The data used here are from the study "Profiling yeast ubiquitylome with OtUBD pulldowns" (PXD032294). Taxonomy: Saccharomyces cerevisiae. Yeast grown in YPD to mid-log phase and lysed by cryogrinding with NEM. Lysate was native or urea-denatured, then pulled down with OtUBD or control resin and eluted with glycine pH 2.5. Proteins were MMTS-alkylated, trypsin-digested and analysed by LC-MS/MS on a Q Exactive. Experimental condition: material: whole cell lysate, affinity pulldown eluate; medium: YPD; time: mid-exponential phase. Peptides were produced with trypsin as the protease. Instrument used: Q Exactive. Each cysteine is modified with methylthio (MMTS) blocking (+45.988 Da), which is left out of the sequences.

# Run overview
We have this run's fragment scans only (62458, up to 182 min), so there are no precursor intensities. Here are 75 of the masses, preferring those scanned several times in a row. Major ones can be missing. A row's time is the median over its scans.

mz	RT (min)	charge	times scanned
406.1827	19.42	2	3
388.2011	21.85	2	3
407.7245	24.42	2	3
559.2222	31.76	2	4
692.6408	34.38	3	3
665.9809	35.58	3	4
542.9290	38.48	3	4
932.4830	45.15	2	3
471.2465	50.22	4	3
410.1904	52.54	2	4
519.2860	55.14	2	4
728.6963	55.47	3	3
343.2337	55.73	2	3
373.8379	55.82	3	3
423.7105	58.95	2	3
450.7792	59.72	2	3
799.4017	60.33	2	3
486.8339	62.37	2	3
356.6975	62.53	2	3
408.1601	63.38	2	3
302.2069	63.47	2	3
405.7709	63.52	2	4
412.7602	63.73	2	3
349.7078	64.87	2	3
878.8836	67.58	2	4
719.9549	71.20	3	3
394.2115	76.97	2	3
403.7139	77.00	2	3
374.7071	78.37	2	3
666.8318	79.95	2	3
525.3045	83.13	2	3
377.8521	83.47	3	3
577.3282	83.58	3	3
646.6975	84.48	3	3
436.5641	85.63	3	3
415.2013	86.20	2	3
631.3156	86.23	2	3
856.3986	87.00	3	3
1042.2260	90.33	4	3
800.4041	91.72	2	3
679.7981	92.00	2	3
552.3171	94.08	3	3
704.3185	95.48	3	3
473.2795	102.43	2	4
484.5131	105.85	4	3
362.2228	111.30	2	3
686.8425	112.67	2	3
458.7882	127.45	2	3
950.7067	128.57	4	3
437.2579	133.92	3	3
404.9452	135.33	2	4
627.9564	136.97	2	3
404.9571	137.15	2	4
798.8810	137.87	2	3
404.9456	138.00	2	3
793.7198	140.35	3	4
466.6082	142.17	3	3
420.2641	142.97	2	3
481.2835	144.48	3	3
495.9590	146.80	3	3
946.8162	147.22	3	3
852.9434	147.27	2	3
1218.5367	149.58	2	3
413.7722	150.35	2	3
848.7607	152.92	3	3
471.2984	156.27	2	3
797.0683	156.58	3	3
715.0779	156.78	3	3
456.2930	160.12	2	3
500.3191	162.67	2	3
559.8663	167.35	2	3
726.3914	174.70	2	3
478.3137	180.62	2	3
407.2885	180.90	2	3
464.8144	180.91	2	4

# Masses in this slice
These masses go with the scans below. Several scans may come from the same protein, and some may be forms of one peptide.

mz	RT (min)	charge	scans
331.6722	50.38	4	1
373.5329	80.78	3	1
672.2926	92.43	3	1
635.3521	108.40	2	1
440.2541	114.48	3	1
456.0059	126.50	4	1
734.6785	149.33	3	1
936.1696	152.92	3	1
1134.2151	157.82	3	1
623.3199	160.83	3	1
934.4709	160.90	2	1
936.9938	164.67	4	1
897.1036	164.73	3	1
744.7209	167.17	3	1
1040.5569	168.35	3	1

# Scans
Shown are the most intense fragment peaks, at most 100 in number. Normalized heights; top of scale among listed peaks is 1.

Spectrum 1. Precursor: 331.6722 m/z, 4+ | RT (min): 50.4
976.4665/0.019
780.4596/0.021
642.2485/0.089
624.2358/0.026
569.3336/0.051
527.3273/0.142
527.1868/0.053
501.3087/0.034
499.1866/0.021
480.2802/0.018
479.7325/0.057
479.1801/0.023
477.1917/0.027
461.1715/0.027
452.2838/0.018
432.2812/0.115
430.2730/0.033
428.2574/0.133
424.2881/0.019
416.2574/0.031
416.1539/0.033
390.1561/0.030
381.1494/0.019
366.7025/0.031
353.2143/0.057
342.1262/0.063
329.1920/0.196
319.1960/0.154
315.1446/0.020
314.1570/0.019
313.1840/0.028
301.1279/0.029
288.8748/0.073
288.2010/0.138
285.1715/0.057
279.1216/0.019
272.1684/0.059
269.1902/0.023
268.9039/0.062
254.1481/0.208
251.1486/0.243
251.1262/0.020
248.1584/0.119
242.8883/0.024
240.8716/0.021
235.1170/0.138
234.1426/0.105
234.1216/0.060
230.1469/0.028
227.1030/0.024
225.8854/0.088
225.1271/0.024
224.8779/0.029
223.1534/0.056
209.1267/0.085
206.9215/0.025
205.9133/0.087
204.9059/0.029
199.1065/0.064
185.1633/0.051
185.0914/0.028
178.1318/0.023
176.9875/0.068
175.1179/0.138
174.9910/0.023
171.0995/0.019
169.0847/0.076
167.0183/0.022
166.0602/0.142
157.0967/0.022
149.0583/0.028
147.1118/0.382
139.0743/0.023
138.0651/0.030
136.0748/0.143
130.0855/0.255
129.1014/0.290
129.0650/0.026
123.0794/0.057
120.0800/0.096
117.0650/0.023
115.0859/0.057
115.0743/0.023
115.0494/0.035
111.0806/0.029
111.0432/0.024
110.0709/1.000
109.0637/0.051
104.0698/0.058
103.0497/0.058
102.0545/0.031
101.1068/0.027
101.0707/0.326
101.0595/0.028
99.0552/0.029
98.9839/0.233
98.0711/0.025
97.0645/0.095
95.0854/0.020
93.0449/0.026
Marked peaks:
mz,ion
147.1118,y1
248.1584,y2
319.1960,y3
432.2812,y4
569.3336,y5
285.1715,y5²⁺
366.7025,y6²⁺
976.4665,y8
251.1486,b2
129.1014,y1-H2O
130.0855,y1-NH3
230.1469,y2-H2O
479.7325,y8-H2O²⁺
223.1534,a2
342.1262,internal-PED
416.1539,internal-DYH
642.2485,internal-PEDYH
101.1068,immonium K
102.0545,immonium E
110.0709,immonium H
136.0748,immonium Y
Rank 1: IHPEDYHLATK
Probability: 0.99
Protein: Transcription elongation factor SPT6 (SPT6, P23615)

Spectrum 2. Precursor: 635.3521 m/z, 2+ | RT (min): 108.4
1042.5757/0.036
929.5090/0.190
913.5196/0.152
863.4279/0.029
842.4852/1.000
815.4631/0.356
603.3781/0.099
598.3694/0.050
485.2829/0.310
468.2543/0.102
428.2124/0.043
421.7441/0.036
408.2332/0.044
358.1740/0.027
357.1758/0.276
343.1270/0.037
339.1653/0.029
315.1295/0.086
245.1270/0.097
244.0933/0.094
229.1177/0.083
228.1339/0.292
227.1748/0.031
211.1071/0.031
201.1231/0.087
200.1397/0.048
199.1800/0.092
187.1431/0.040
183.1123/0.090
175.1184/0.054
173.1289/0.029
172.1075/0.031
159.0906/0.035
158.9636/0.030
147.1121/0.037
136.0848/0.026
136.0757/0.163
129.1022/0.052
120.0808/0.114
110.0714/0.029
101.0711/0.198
Marked peaks:
mz,ion
175.1184,y1
485.2829,y4
598.3694,y5
842.4852,y7
421.7441,y7²⁺
913.5196,y8
229.1177,b2
357.1758,b3
428.2124,b4
468.2543,y4-NH3
211.1071,b2-H2O
339.1653,b3-H2O
201.1231,a2
244.0933,internal-DQ
245.1270,internal-PF
315.1295,internal-DQA
101.0711,immonium Q
120.0808,immonium F
Rank 1: LDQAPFIPNVR
Probability: 0.99
Protein: Transcription elongation factor SPT6 (SPT6, P23615)

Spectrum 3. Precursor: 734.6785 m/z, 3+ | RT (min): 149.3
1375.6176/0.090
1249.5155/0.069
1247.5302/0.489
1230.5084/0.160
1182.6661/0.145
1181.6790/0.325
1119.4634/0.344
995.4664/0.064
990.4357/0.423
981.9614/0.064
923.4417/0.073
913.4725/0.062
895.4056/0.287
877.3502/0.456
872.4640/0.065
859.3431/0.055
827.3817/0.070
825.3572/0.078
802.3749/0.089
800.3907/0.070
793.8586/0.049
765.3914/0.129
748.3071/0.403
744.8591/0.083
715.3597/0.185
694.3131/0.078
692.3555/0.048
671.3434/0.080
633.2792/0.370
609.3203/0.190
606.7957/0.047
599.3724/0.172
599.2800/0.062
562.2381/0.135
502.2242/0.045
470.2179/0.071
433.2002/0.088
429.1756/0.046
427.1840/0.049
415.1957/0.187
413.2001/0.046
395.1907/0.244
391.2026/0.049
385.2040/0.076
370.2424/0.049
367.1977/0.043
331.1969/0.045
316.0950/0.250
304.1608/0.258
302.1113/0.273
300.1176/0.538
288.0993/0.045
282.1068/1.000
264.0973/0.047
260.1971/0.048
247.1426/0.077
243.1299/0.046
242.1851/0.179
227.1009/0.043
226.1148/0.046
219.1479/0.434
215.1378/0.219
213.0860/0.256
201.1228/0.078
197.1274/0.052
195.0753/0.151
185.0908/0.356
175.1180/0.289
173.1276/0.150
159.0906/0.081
Marked peaks:
mz,ion
175.1180,y1
304.1608,y2
433.2002,y3
562.2381,y4
633.2792,y5
748.3071,y6
877.3502,y7
990.4357,y8
1119.4634,y9
1247.5302,y10
1375.6176,y11
744.8591,y12²⁺
802.3749,y13²⁺
895.4056,y14²⁺
995.4664,y16²⁺
213.0860,b2
300.1176,b3
413.2001,b4
599.2800,b5
827.3817,b7
606.7957,b10²⁺
415.1957,y3-H2O
859.3431,y7-H2O
1230.5084,y10-NH3
793.8586,y13-NH3²⁺
195.0753,b2-H2O
282.1068,b3-H2O
395.1907,b4-H2O
185.0908,a2
385.2040,a4
173.1276,internal-SI-CO
201.1228,internal-SI
242.1851,internal-LK
302.1113,internal-WD
370.2424,internal-LKQ
502.2242,internal-SIWD
159.0906,immonium W
Rank 1: DPSIWDLKQELEDAEEER
Probability: 0.99
Protein: Transcription elongation factor SPT6 (SPT6, P23615)

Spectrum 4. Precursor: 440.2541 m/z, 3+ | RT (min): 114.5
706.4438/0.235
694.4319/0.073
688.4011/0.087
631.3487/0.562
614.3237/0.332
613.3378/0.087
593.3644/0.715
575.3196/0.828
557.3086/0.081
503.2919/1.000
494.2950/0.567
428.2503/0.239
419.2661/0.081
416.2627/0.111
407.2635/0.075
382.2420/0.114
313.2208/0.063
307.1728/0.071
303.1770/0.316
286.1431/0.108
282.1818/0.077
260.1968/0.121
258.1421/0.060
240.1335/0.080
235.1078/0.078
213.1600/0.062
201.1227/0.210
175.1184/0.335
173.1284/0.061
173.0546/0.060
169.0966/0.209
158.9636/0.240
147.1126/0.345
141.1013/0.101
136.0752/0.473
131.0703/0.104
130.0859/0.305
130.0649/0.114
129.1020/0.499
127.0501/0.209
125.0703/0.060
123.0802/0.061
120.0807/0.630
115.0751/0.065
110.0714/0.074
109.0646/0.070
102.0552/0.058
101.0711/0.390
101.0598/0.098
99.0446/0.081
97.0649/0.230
Marked peaks:
mz,ion
175.1184,y1
303.1770,y2
416.2627,y3
503.2919,y4
631.3487,y5
313.2208,b3
428.2503,b4
575.3196,b5
688.4011,b6
613.3378,y5-H2O
614.3237,y5-NH3
307.1728,y5-H2O²⁺
557.3086,b5-H2O
173.1284,internal-SL-CO
201.1227,internal-SL
101.0711,immonium Q
120.0807,immonium F
Rank 1: KAIDFLQSLQR
Probability: 0.99
Protein: Transcription elongation factor SPT6 (SPT6, P23615)
Further peaks fit a co-eluting peptide: GDIVSFLK (2+, m/z 439.75): y1 147.1126, b2 173.0546, y2 260.1968, y3 407.2635, y4 494.2950, y5 593.3644, y6 706.4438

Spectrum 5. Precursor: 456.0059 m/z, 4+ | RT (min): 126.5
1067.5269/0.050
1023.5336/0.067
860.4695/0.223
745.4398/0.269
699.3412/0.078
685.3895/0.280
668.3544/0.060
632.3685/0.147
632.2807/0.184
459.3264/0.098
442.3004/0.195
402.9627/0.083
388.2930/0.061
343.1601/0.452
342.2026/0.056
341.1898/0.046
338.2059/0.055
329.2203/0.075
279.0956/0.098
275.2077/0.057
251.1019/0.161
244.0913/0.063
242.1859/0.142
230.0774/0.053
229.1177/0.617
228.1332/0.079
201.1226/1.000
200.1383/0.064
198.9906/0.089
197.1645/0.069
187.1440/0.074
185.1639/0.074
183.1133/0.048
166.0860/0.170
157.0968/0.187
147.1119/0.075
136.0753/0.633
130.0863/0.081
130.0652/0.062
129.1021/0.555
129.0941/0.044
Marked peaks:
mz,ion
147.1119,y1
275.2077,y2
388.2930,y3
632.3685,y5
745.4398,y6
860.4695,y7
1023.5336,y8
242.1859,b2
329.2203,b3
442.3004,b4
685.3895,b6
129.1021,y1-H2O
130.0863,y1-NH3
668.3544,b6-NH3
136.0753,immonium Y
Rank 1: KISLQDIYDLEDLKK
Probability: 0.99
Protein: Transcription elongation factor SPT6 (SPT6, P23615)

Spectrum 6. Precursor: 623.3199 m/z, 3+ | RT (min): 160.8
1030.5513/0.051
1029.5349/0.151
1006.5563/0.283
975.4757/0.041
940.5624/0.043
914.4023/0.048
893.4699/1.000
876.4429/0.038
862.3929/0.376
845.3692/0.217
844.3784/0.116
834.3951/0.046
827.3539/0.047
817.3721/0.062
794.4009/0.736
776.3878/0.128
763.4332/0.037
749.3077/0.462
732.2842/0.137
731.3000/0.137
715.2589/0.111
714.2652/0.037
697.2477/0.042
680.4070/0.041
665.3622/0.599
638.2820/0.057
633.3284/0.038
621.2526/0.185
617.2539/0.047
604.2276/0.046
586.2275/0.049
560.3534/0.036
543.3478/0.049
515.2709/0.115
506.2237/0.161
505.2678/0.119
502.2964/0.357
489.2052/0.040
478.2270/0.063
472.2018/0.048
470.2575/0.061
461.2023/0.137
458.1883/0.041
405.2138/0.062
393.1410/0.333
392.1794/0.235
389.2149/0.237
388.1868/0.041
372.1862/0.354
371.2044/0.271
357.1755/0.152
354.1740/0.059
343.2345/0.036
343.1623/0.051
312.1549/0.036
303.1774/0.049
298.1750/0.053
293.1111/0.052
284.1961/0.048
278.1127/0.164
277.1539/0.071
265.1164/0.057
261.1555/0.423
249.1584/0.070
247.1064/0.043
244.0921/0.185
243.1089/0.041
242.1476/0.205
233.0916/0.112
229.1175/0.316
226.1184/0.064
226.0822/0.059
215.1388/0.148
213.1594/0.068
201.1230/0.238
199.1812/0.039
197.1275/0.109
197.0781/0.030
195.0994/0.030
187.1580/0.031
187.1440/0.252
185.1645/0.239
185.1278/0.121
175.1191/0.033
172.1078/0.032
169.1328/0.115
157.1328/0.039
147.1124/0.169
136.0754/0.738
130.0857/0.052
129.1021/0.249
Marked peaks:
mz,ion
147.1124,y1
261.1555,y2
389.2149,y3
502.2964,y4
665.3622,y5
794.4009,y6
893.4699,y7
1006.5563,y8
278.1127,b2
393.1410,b3
506.2237,b4
621.2526,b5
749.3077,b6
862.3929,b7
975.4757,b8
129.1021,y1-H2O
130.0857,y1-NH3
371.2044,y3-H2O
372.1862,y3-NH3
776.3878,y6-H2O
876.4429,y7-NH3
604.2276,b5-NH3
731.3000,b6-H2O
732.2842,b6-NH3
844.3784,b7-H2O
845.3692,b7-NH3
478.2270,a4
834.3951,a7
185.1645,internal-IV-CO
201.1230,internal-DL-CO
213.1594,internal-IV
229.1175,internal-DL
242.1476,internal-QI
243.1089,internal-QN
244.0921,internal-DQ
249.1584,internal-YL-CO
265.1164,internal-EY-CO
277.1539,internal-YL
293.1111,internal-EY
343.1623,internal-NDL
357.1755,internal-LDQ
392.1794,internal-VEY
405.2138,internal-YLQ
458.1883,internal-NDLD
470.2575,internal-LDQI
472.2018,internal-DLDQ
505.2678,internal-IVEY
136.0754,immonium Y
Rank 1: YNDLDQIIVEYLQNK
Probability: 0.99
Protein: Transcription elongation factor SPT6 (SPT6, P23615)

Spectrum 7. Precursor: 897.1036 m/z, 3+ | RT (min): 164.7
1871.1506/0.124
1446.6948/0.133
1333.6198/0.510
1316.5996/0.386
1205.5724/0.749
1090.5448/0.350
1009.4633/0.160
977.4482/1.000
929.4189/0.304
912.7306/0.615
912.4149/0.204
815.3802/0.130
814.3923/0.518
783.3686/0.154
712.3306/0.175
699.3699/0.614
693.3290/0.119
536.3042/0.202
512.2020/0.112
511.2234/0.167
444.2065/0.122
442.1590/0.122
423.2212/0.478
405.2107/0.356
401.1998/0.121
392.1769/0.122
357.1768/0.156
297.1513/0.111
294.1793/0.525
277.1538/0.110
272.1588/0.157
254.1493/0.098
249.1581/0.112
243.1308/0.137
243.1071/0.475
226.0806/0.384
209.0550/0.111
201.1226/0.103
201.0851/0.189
Marked peaks:
mz,ion
294.1793,y2
423.2212,y3
536.3042,y4
699.3699,y5
814.3923,y6
977.4482,y7
1090.5448,y8
1205.5724,y9
1333.6198,y10
1446.6948,y11
243.1071,b2
929.4189,b9
277.1538,y2-NH3
405.2107,y3-H2O
1316.5996,y10-NH3
815.3802,y13-H2O²⁺
226.0806,b2-NH3
511.2234,b5-H2O
512.2020,b5-NH3
712.3306,b7-NH3
783.3686,b8-NH3
912.4149,b9-NH3
201.0851,internal-AE
201.1226,internal-SI
243.1308,internal-EL
254.1493,internal-ASI-H2O
272.1588,internal-ASI
357.1768,internal-ELN
392.1769,internal-DIY
401.1998,internal-SIAE
442.1590,internal-YDY
444.2065,internal-ELNS
Rank 1: NQNTASIAELNSLQDIYDYLEFK
Probability: 0.99
Protein: Transcription elongation factor SPT6 (SPT6, P23615)

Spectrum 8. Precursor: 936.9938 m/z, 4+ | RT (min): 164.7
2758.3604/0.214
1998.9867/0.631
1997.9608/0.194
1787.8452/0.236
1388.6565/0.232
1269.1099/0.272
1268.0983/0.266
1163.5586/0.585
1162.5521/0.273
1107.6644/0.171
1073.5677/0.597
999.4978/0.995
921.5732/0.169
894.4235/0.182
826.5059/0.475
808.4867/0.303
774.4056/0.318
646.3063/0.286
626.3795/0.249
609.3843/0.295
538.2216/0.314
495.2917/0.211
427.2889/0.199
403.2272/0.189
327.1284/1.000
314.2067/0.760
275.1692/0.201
Marked peaks:
mz,ion
275.1692,y3
403.2272,y4
646.3063,y6
774.4056,y7
1073.5677,y9
1388.6565,y12
1787.8452,y16
894.4235,y16²⁺
1997.9608,y18
999.4978,y18²⁺
1162.5521,y21²⁺
1268.0983,y23²⁺
314.2067,b3
427.2889,b4
826.5059,b8
808.4867,b8-H2O
921.5732,b9-H2O
327.1284,internal-PND
538.2216,internal-PNPND
Rank 1: TVLLSIQALLASPNPNDPLANDVAEDWIKNEQGAK
Probability: 0.90
Protein: Ubiquitin-conjugating enzyme E2 13 (UBC13, P52490)

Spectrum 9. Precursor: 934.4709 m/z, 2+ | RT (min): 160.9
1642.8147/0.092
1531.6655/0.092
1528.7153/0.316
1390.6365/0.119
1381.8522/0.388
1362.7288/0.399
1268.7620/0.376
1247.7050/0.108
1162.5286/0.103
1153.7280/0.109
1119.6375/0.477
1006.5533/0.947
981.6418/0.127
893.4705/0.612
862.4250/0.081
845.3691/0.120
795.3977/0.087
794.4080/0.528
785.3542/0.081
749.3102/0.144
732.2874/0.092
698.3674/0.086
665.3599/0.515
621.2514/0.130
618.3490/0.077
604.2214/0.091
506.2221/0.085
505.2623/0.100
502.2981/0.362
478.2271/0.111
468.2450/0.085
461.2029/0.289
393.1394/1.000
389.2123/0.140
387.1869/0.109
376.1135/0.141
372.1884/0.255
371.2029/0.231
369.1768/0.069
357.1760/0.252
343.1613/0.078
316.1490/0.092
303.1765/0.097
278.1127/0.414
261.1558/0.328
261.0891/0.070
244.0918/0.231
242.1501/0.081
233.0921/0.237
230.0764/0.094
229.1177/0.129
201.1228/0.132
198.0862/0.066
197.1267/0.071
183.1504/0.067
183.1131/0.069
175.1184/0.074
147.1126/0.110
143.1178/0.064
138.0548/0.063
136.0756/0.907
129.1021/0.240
The same neutral mass as scan 6, in a different charge state and at about the same time. Recurring here: that scan's y1, y2, y3, y4, y5, y6, y7 and y8.
Marked peaks:
mz,ion
147.1126,y1
261.1558,y2
389.2123,y3
502.2981,y4
665.3599,y5
794.4080,y6
893.4705,y7
1006.5533,y8
1119.6375,y9
1247.7050,y10
1362.7288,y11
278.1127,b2
393.1394,b3
506.2221,b4
621.2514,b5
749.3102,b6
129.1021,y1-H2O
371.2029,y3-H2O
372.1884,y3-NH3
261.0891,b2-NH3
376.1135,b3-NH3
604.2214,b5-NH3
732.2874,b6-NH3
845.3691,b7-NH3
478.2271,a4
201.1228,internal-DL-CO
229.1177,internal-DL
230.0764,internal-ND
242.1501,internal-QI
244.0918,internal-DQ
343.1613,internal-NDL
357.1760,internal-LDQ
505.2623,internal-IVEY
136.0756,immonium Y
Rank 1: YNDLDQIIVEYLQNK
Probability: 0.99
Protein: Transcription elongation factor SPT6 (SPT6, P23615)

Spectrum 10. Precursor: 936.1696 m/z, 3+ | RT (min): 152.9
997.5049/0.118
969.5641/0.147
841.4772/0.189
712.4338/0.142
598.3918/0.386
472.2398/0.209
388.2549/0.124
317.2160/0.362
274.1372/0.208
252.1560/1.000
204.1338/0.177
Marked peaks:
mz,ion
204.1338,y2
317.2160,y3
388.2549,y4
598.3918,y6
712.4338,y7
841.4772,y8
969.5641,y9
472.2398,b4
997.5049,b8
Rank 1: LDKDLFQHIDIQELEKENPLALGK
Probability: 0.90
Protein: Transcription elongation factor SPT6 (SPT6, P23615)

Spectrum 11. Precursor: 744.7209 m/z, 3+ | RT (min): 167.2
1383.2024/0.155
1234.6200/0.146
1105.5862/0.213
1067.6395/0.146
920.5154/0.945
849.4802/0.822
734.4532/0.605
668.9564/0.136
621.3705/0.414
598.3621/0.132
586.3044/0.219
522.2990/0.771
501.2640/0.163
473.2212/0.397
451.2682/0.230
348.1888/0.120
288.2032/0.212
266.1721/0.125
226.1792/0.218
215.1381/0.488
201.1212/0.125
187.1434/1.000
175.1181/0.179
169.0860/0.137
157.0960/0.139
Marked peaks:
mz,ion
175.1181,y1
288.2032,y2
451.2682,y3
522.2990,y4
621.3705,y5
734.4532,y6
849.4802,y7
920.5154,y8
1105.5862,y10
215.1381,b2
473.2212,b4
586.3044,b5
187.1434,a2
348.1888,internal-AYI
Rank 1: TLEEIVQNAENAADLVAYIR
Probability: 0.99
Protein: Lipid droplet hydrolase 1 (LDH1, P38139)

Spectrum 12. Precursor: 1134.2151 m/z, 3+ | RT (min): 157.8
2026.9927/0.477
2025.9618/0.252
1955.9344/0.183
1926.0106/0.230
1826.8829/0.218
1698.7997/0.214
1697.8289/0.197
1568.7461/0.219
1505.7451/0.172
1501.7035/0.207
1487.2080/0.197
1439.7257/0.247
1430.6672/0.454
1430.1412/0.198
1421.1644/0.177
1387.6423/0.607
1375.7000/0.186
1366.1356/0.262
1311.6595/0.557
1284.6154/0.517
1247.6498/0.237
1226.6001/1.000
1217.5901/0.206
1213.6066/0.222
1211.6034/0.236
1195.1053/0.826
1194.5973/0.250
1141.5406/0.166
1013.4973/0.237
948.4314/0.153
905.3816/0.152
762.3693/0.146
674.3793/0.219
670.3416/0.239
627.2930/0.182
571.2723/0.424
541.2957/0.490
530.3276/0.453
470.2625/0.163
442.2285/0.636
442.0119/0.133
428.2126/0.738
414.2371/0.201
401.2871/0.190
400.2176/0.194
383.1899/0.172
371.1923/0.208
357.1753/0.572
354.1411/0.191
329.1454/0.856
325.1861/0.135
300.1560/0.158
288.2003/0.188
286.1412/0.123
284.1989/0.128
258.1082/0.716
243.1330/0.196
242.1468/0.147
Marked peaks:
mz,ion
288.2003,y2
401.2871,y3
530.3276,y4
1311.6595,y11
1439.7257,y12
1568.7461,y13
1697.8289,y14
2025.9618,y17
1013.4973,y17²⁺
1226.6001,y21²⁺
1430.1412,y24²⁺
242.1468,b3
357.1753,b4
428.2126,b5
541.2957,b6
670.3416,b7
948.4314,b9
1194.5973,y21-CH4SO²⁺
1217.5901,y21-H2O²⁺
1421.1644,y24-H2O²⁺
400.2176,a5
258.1082,internal-AAD
300.1560,internal-DAL
329.1454,internal-AADA
371.1923,internal-ADAL
627.2930,internal-PDTIAE
1195.1053,y21-CH4SO²⁺ 13C
Rank 1: VAADALEYDPDTIAEKEEQGTM[Oxidation]SEFIELLR selected as M+1
Probability: 0.90
Protein: Transcription elongation factor SPT6 (SPT6, P23615)

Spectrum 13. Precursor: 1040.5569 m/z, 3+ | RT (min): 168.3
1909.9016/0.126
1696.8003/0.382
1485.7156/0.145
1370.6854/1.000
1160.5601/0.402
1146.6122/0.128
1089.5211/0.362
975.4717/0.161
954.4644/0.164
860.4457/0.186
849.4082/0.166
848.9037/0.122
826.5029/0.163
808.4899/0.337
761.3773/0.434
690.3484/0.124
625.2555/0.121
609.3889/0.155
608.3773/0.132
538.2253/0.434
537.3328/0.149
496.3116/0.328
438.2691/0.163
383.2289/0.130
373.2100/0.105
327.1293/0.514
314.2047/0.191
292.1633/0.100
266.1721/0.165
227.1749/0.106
Marked peaks:
mz,ion
690.3484,y5
761.3773,y6
860.4457,y7
975.4717,y8
1089.5211,y9
1160.5601,y10
1370.6854,y12
1485.7156,y13
1696.8003,y15
848.9037,y15²⁺
954.4644,y17²⁺
314.2047,b3
826.5029,b8
496.3116,b5-H2O
609.3889,b6-H2O
808.4899,b8-H2O
227.1749,internal-LL
327.1293,internal-PND
538.2253,internal-PNPND
849.4082,y15²⁺ 13C
Rank 1: TVLLSIQALLASPNPNDPLANDVAEDWIK selected as M+2
Probability: 0.90
Protein: Ubiquitin-conjugating enzyme E2 13 (UBC13, P52490)

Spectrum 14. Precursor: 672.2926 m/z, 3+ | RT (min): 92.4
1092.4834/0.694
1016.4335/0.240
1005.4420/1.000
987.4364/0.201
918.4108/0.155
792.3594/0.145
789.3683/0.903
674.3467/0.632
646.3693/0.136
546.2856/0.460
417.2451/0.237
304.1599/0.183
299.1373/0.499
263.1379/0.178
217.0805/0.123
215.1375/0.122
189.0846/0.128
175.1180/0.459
Marked peaks:
mz,ion
175.1180,y1
304.1599,y2
417.2451,y3
546.2856,y4
674.3467,y5
789.3683,y6
918.4108,y7
1005.4420,y8
1092.4834,y9
987.4364,y8-H2O
189.0846,internal-TD-CO
215.1375,internal-IT
217.0805,internal-TD
Rank 1: AGITDYGNMSSEDQELER
Probability: 0.99
Protein: Transcription elongation factor SPT6 (SPT6, P23615)

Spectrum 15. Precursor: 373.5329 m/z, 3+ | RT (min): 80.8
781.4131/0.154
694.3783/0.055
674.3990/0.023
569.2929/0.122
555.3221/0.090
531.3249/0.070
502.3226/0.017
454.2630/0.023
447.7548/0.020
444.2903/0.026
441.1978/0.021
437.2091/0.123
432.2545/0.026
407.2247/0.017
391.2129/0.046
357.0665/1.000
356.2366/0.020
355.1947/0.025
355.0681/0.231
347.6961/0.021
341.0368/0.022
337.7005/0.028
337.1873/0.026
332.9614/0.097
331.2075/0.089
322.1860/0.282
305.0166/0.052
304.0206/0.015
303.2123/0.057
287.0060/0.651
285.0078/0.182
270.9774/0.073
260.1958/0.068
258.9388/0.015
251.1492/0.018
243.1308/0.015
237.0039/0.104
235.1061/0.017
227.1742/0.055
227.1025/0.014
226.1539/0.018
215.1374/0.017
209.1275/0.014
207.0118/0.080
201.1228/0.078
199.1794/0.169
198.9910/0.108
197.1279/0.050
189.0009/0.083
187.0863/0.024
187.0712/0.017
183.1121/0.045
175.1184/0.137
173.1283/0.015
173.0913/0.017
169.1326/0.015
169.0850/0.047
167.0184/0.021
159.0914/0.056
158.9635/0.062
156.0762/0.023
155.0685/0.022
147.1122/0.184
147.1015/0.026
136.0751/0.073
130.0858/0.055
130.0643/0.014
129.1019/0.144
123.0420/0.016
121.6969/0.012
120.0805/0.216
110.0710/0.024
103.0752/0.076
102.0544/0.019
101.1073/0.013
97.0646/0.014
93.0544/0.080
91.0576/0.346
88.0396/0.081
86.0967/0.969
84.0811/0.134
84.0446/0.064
Marked peaks:
mz,ion
175.1184,y1
322.1860,y2
437.2091,y3
226.1539,b2
355.1947,b3
454.2630,b4
569.2929,b5
209.1275,b2-NH3
337.1873,b3-H2O
101.1073,a1
441.1978,internal-PEVD
84.0446,immonium E-H2O
84.0811,immonium K-NH3
86.0967,immonium L/I
88.0396,immonium D
102.0544,immonium E
120.0805,immonium F
Rank 1: KPEVDLDFR
Probability: 0.99
Protein: Lipid droplet hydrolase 1 (LDH1, P38139)

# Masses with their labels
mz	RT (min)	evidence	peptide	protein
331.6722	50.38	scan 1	IHPEDYHLATK	SPT6
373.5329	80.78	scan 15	KPEVDLDFR	LDH1
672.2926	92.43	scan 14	AGITDYGNMSSEDQELER	SPT6
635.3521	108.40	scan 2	LDQAPFIPNVR	SPT6
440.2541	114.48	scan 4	KAIDFLQSLQR	SPT6
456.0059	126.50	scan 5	KISLQDIYDLEDLKK	SPT6
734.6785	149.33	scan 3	DPSIWDLKQELEDAEEER	SPT6
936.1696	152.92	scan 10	LDKDLFQHIDIQELEKENPLALGK	SPT6
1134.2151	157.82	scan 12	VAADALEYDPDTIAEKEEQGTM[Oxidation]SEFIELLR selected as M+1	SPT6
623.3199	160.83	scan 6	YNDLDQIIVEYLQNK	SPT6
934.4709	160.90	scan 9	YNDLDQIIVEYLQNK	SPT6
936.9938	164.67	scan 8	TVLLSIQALLASPNPNDPLANDVAEDWIKNEQGAK	UBC13
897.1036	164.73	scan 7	NQNTASIAELNSLQDIYDYLEFK	SPT6
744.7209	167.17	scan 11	TLEEIVQNAENAADLVAYIR	LDH1
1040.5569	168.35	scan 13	TVLLSIQALLASPNPNDPLANDVAEDWIK selected as M+2	UBC13

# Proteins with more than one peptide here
- Scans 1, 2, 3, 4, 5, 6, 7, 9, 10, 12 and 14: 10 peptides of Transcription elongation factor SPT6 (SPT6, P23615). These scans cover residues 293-307, 331-348, 454-476, 733-743, 958-968, 1021-1061, 1221-1238, 1297-1320 and 1329-1343 of its 1451 residues.
- Scans 8 and 13: 2 peptides of Ubiquitin-conjugating enzyme E2 13 (UBC13, P52490). These scans cover residues 103-137 of its 153 residues.
- Scans 11 and 15: 2 peptides of Lipid droplet hydrolase 1 (LDH1, P38139). These scans cover residues 22-50 of its 375 residues.